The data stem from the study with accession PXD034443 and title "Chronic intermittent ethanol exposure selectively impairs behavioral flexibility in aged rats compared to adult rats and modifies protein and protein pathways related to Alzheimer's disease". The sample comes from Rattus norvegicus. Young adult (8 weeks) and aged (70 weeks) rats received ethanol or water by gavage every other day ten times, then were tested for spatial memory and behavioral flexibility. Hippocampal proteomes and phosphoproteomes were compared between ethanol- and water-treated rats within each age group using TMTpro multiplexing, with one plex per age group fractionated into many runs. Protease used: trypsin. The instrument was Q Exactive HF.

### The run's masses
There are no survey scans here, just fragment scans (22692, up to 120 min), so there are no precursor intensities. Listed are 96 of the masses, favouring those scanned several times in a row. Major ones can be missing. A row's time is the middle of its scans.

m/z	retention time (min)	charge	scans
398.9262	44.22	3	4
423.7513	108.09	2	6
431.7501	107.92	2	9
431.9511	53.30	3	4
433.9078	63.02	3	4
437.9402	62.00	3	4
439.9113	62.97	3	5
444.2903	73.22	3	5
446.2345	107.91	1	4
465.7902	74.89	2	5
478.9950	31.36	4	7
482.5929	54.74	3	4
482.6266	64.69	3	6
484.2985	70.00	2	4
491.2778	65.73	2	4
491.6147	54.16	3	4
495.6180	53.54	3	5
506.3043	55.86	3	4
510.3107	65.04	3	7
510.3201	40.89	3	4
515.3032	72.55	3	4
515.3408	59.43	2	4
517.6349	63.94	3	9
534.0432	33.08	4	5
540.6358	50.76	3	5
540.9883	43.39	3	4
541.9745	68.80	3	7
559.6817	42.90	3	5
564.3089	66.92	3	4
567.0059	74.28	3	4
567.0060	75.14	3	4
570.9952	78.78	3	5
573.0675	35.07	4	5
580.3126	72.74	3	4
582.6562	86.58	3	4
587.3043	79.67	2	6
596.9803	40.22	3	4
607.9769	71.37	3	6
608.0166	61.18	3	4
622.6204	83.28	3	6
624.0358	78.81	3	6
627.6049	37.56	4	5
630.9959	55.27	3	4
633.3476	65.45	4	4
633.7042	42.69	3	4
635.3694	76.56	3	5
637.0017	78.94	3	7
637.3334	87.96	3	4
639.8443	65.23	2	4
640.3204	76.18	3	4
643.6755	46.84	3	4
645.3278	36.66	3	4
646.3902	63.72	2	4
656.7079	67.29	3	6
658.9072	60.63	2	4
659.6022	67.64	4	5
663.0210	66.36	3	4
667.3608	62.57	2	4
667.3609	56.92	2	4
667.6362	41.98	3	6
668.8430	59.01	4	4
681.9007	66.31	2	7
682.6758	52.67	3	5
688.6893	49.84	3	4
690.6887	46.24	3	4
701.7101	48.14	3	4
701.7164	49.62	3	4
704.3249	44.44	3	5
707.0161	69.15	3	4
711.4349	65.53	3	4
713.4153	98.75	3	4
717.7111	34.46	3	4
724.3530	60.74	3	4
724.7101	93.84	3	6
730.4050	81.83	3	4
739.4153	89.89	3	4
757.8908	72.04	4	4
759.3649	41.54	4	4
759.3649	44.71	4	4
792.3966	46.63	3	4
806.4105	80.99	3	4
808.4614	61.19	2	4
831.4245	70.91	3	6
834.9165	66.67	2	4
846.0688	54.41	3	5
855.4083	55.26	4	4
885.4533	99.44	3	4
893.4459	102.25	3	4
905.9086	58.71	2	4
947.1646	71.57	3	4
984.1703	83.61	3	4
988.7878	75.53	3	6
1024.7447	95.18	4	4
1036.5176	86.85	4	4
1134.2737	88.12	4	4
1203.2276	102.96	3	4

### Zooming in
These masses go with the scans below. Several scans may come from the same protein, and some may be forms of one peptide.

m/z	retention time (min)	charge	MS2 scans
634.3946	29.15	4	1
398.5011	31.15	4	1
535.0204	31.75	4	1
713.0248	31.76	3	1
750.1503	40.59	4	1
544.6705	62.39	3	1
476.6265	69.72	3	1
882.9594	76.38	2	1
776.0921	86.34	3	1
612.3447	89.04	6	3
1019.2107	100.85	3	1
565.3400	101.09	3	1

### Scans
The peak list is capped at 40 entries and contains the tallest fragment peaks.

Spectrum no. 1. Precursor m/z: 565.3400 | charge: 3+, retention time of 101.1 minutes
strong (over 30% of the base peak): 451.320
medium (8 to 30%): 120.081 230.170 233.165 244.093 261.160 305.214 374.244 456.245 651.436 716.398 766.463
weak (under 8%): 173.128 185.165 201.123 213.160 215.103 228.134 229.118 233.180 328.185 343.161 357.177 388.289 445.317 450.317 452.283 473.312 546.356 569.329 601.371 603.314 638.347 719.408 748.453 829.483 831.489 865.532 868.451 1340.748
Ion assignments: 451.320 [y1]; 651.436 [y3]; 766.463 [y4]; 865.532 [y5]; 261.160 [b2]; 374.244 [b3]; 473.312 [b4]; 601.371 [b5]; 716.398 [b6]; 829.483 [b7]; 748.453 [y4-18]; 233.165 [a2]; 445.317 [a4]; 173.128 [SL-28 internal]; 185.165 [LV-28 internal]; 201.123 [SL internal]; 213.160 [LV internal]; 215.103 [VD internal]; 228.134 [VQ internal]; 229.118 [DL internal]; 244.093 [QD internal]; 328.185 [DLV internal]; 343.161 [VQD internal]; 357.177 [QDL internal]; 456.245 [LVQD internal]; 120.081 [imm(F)]; 305.214 [intact tag]
Suggested sequence: LFLVQDLVDSLK[TMTpro]
P(correct): 99%

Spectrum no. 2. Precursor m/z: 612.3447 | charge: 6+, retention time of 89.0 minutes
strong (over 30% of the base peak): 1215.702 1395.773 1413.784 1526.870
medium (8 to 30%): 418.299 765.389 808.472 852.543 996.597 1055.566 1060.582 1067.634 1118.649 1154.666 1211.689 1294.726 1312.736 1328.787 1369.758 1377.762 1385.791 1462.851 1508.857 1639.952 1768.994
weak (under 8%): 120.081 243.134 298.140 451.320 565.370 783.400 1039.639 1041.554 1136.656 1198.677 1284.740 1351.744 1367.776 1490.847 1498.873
Ion assignments: 451.320 [y1]; 1118.649 [y7]; 1215.702 [y8]; 1328.787 [y9]; 852.543 [b2]; 996.597 [b4]; 1067.634 [b5]; 1154.666 [b6]; 1211.689 [b7]; 1312.736 [b8]; 1413.784 [b9]; 1526.870 [b10]; 1639.952 [b11]; 1768.994 [b12]; 1198.677 [y8-17]; 1136.656 [b6-18]; 1294.726 [b8-18]; 1395.773 [b9-18]; 1508.857 [b10-18]; 1039.639 [a5]; 1284.740 [a8]; 1385.791 [a9]; 1498.873 [a10]; 243.134 [LE internal]
Suggested sequence: [TMTpro]-K[TMTpro]DGSASGTTLLEALDC[Carbamidomethyl]ILPPTRPTDK[TMTpro]
P(correct): 99%

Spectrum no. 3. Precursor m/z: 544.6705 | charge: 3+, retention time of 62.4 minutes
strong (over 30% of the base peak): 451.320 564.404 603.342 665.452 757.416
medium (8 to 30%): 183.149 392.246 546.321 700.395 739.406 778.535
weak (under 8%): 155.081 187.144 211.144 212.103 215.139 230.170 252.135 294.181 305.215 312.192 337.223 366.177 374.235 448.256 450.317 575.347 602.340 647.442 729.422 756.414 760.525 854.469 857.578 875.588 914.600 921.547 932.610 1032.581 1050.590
Ion assignments: 451.320 [y1]; 564.404 [y2]; 665.452 [y3]; 778.535 [y4]; 875.588 [y5]; 932.610 [y6]; 392.246 [b1]; 546.321 [b3]; 603.342 [b4]; 700.395 [b5]; 757.416 [b6]; 854.469 [b7]; 647.442 [y3-18]; 760.525 [y4-18]; 857.578 [y5-18]; 914.600 [y6-18]; 739.406 [b6-18]; 1050.590 [b9-18]; 575.347 [a4]; 729.422 [a6]; 155.081 [PG internal]; 183.149 [PL-28 internal]; 187.144 [LT-28 internal]; 211.144 [PL internal]; 212.103 [PGG internal]; 215.139 [LT internal]; 252.135 [PGP internal]; 294.181 [PLT-18 internal]; 312.192 [PLT internal]; 366.177 [PGGPG internal]; 305.215 [intact tag]
Suggested sequence: [TMTpro]-SPGGPGPLTLK[TMTpro]
P(correct): 99%

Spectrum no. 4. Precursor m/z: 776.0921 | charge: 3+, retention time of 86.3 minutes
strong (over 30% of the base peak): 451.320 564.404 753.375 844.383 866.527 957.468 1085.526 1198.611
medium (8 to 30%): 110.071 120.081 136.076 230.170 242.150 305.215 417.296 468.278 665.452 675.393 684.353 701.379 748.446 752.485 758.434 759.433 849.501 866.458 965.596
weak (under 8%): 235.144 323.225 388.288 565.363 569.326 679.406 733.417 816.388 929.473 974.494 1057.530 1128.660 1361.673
Ion assignments: 451.320 [y1]; 564.404 [y2]; 665.452 [y3]; 752.485 [y4]; 866.527 [y5]; 965.596 [y6]; 1128.660 [y7]; 468.278 [b1]; 569.326 [b2]; 684.353 [b3]; 844.383 [b4]; 957.468 [b5]; 1085.526 [b6]; 1198.611 [b7]; 1361.673 [b8]; 849.501 [y5-17]; 816.388 [a4]; 929.473 [a5]; 1057.530 [a6]; 242.150 [LQ internal]; 136.076 [imm(Y)]; 305.215 [intact tag]
Suggested sequence: [TMTpro]-YTDC[Carbamidomethyl]LQLYVNSTLK[TMTpro]
P(correct): 99%

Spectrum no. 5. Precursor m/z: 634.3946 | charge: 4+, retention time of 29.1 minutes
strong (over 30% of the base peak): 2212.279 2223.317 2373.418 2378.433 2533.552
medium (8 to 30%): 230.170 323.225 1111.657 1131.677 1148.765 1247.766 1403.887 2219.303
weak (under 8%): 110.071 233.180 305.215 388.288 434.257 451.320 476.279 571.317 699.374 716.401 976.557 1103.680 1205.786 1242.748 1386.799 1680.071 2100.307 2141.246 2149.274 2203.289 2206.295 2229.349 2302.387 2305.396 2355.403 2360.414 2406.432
Ion assignments: 451.320 [y1]; 1148.765 [y5]; 1205.786 [y6]; 1403.887 [y8]; 434.257 [b1]; 571.317 [b2]; 699.374 [b3]; 1131.677 [b4]; 1386.799 [b7]; 1103.680 [a4]; 110.071 [imm(H)]; 305.215 [intact tag]
Suggested sequence: [TMTpro]-EHQK[TMTpro]PTGPPAK[TMTpro]K[TMTpro]
P(correct): 99%

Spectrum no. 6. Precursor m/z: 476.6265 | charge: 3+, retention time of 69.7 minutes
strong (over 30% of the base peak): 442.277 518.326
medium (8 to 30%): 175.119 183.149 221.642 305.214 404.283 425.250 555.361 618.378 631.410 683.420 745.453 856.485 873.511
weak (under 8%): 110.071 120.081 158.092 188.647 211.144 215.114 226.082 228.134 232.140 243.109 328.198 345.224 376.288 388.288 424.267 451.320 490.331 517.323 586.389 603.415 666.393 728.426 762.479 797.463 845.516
Ion assignments: 175.119 [y1]; 232.140 [y2]; 345.224 [y3]; 442.277 [y4]; 221.642 [y4^2]; 555.361 [y5]; 683.420 [y6]; 797.463 [y7]; 404.283 [b1]; 518.326 [b2]; 631.410 [b3]; 745.453 [b4]; 873.511 [b5]; 158.092 [y1-17]; 215.114 [y2-17]; 328.198 [y3-17]; 424.267 [y4-18]; 425.250 [y4-17]; 666.393 [y6-17]; 728.426 [b4-17]; 856.485 [b5-17]; 376.288 [a1]; 490.331 [a2]; 603.415 [a3]; 845.516 [a5]; 183.149 [IP-28 internal]; 211.144 [IP internal]; 228.134 [NL internal]; 243.109 [NQ internal]; 305.214 [intact tag]
Suggested sequence: [TMTpro]-VNLNQIPLGR
P(correct): 99%

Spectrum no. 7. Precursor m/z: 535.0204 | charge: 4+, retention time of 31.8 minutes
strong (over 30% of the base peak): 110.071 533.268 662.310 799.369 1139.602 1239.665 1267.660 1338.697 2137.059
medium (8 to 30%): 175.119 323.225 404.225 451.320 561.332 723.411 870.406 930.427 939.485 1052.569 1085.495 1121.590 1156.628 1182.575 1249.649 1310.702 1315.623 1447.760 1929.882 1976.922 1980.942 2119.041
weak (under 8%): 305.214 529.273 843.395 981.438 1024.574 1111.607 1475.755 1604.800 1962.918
Ion assignments: 175.119 [y1]; 404.225 [y3]; 533.268 [y4]; 662.310 [y5]; 799.369 [y6]; 870.406 [y7]; 1085.495 [y9]; 723.411 [b3]; 939.485 [b5]; 1052.569 [b6]; 1139.602 [b7]; 1267.660 [b8]; 1338.697 [b9]; 1475.755 [b10]; 1604.800 [b11]; 981.438 [y8-17]; 1121.590 [b7-18]; 1249.649 [b8-18]; 1024.574 [a6]; 1111.607 [a7]; 1239.665 [a8]; 1310.702 [a9]; 1447.760 [a10]; 2137.059 [p]; 110.071 [imm(H)]; 305.214 [intact tag]
Suggested sequence: [TMTpro]-RFDSELSQAHEETQR
P(correct): 99%

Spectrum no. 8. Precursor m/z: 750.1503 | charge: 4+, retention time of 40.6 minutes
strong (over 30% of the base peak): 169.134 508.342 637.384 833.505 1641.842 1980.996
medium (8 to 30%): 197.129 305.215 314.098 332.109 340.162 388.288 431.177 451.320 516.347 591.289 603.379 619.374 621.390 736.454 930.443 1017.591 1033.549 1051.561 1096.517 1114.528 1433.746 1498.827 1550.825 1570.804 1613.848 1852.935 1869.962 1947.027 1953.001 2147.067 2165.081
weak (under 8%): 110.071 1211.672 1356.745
Ion assignments: 451.320 [y1]; 508.342 [y2]; 637.384 [y3]; 736.454 [y4]; 833.505 [y5]; 1017.591 [y7]; 1356.745 [y10]; 1947.027 [y16]; 332.109 [b3]; 431.177 [b4]; 1051.561 [b7]; 1433.746 [b11]; 1570.804 [b12]; 1641.842 [b13]; 1852.935 [b15]; 1980.996 [b16]; 2165.081 [b18]; 619.374 [y3-18]; 314.098 [b3-18]; 1033.549 [b7-18]; 2147.067 [b18-18]; 1613.848 [a13]; 1953.001 [a16]; 169.134 [PV-28 internal]; 197.129 [PV internal]; 340.162 [PNQ internal]; 591.289 [PEGVHA internal]; 603.379 [STK[TMTpro]-18 internal]; 621.390 [STK[TMTpro] internal]; 110.071 [imm(H)]; 305.215 [intact tag]
Suggested sequence: DSEVSTK[TMTpro]PEGVHAPNQPSPVEGK[TMTpro]
P(correct): 99%

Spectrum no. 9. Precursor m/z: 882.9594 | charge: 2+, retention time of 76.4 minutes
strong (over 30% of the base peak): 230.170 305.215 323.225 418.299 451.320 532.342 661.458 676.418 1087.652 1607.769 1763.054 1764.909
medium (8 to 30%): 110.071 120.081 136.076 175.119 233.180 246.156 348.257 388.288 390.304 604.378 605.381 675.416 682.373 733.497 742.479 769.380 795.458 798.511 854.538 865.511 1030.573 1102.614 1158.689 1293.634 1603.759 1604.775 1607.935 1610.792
Ion assignments: 175.119 [y1]; 246.156 [y2]; 1764.909 [p]; 305.215 [intact tag]
Suggested sequence: [TMTpro]-SAEWLQEELEAR
P(correct): 60%

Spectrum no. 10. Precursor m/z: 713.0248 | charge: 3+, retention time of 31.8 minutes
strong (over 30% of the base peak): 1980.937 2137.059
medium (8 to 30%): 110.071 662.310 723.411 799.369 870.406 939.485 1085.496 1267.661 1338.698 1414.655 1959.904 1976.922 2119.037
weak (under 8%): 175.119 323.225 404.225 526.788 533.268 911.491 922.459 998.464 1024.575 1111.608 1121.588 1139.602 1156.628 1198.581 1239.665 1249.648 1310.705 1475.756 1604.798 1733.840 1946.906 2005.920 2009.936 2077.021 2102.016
Same neutral mass as scan 7, at another charge and at about the same time. Recurring here: that scan's b11, y1, y3, y4, y5, y6, y7 and y9.
Ion assignments: 175.119 [y1]; 404.225 [y3]; 533.268 [y4]; 662.310 [y5]; 799.369 [y6]; 870.406 [y7]; 998.464 [y8]; 1085.496 [y9]; 1198.581 [y10]; 1414.655 [y12]; 723.411 [b3]; 939.485 [b5]; 526.788 [b6^2]; 1139.602 [b7]; 1267.661 [b8]; 1338.698 [b9]; 1475.756 [b10]; 1604.798 [b11]; 1733.840 [b12]; 922.459 [b5-17]; 1121.588 [b7-18]; 1249.648 [b8-18]; 911.491 [a5]; 1111.608 [a7]; 1239.665 [a8]; 1310.705 [a9]; 2137.059 [p]; 110.071 [imm(H)]
Suggested sequence: [TMTpro]-RFDSELSQAHEETQR
P(correct): 99%

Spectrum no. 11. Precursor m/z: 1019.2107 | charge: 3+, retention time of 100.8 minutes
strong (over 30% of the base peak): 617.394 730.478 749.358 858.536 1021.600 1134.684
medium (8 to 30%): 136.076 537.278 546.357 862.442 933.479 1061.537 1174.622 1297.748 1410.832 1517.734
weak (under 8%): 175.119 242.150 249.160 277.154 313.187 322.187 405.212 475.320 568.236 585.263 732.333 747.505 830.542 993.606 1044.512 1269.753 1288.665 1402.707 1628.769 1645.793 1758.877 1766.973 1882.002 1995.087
Ion assignments: 175.119 [y1]; 322.187 [y2]; 537.278 [y4]; 749.358 [y6]; 862.442 [y7]; 933.479 [y8]; 1061.537 [y9]; 1174.622 [y10]; 1288.665 [y11]; 1402.707 [y12]; 1517.734 [y13]; 1645.793 [y14]; 1758.877 [y15]; 475.320 [b2]; 546.357 [b3]; 617.394 [b4]; 730.478 [b5]; 858.536 [b6]; 1021.600 [b7]; 1134.684 [b8]; 1297.748 [b9]; 1410.832 [b10]; 1882.002 [b14]; 1995.087 [b15]; 732.333 [y6-17]; 1044.512 [y9-17]; 1628.769 [y14-17]; 830.542 [a6]; 993.606 [a7]; 1269.753 [a9]; 242.150 [LQ internal]; 249.160 [YL-28 internal]; 277.154 [YL internal]; 313.187 [ALQ internal]; 405.212 [LQY internal]; 136.076 [imm(Y)]
Suggested sequence: [TMTpro]-GLAALQYLYLQDNNLQALPDNTFR
P(correct): 99%

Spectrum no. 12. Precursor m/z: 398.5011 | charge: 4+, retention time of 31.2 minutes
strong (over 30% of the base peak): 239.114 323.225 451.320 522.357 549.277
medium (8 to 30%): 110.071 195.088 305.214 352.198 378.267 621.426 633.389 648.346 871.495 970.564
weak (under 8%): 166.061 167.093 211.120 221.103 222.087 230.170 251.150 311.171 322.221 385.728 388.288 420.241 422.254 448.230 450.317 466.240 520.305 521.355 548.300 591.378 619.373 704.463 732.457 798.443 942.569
Ion assignments: 451.320 [y1]; 522.357 [y2]; 621.426 [y3]; 385.728 [b4^2]; 871.495 [b5]; 970.564 [b6]; 378.267 [a1]; 942.569 [a6]; 466.240 [HINT internal]; 110.071 [imm(H)]; 305.214 [intact tag]
Suggested sequence: [TMTpro]-THINTVVAK[TMTpro]
P(correct): 99%

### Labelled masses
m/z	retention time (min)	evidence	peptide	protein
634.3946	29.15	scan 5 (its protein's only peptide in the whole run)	[TMTpro]-EHQK[TMTpro]PTGPPAK[TMTpro]K[TMTpro]	Aif1 (rests on one peptide)
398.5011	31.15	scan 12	[TMTpro]-THINTVVAK[TMTpro]	Rtn1
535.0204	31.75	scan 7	[TMTpro]-RFDSELSQAHEETQR	Myo18a
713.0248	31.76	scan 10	[TMTpro]-RFDSELSQAHEETQR	Myo18a
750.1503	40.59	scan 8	DSEVSTK[TMTpro]PEGVHAPNQPSPVEGK[TMTpro]	Rtn1
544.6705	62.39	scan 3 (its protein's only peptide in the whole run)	[TMTpro]-SPGGPGPLTLK[TMTpro]	Zyx (rests on one peptide)
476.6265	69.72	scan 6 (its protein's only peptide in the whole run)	[TMTpro]-VNLNQIPLGR	Spryd7 (rests on one peptide)
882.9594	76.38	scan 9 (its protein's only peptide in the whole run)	[TMTpro]-SAEWLQEELEAR (uncertain)	Dusp7, if the peptide is right (rests on one peptide)
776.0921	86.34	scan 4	[TMTpro]-YTDC[Carbamidomethyl]LQLYVNSTLK[TMTpro]	Rtn1
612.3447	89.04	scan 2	[TMTpro]-K[TMTpro]DGSASGTTLLEALDC[Carbamidomethyl]ILPPTRPTDK[TMTpro]	Eef1a1
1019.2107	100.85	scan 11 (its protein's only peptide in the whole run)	[TMTpro]-GLAALQYLYLQDNNLQALPDNTFR	Rtn4r (rests on one peptide)
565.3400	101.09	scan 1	LFLVQDLVDSLK[TMTpro]	Rtn1

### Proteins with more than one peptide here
- Scans 1, 4, 8 and 12: 4 peptides of Reticulon-1 (Rtn1, Q64548). These scans cover residues 224-246, 676-689, 694-705 and 756-764 of its 777 residues.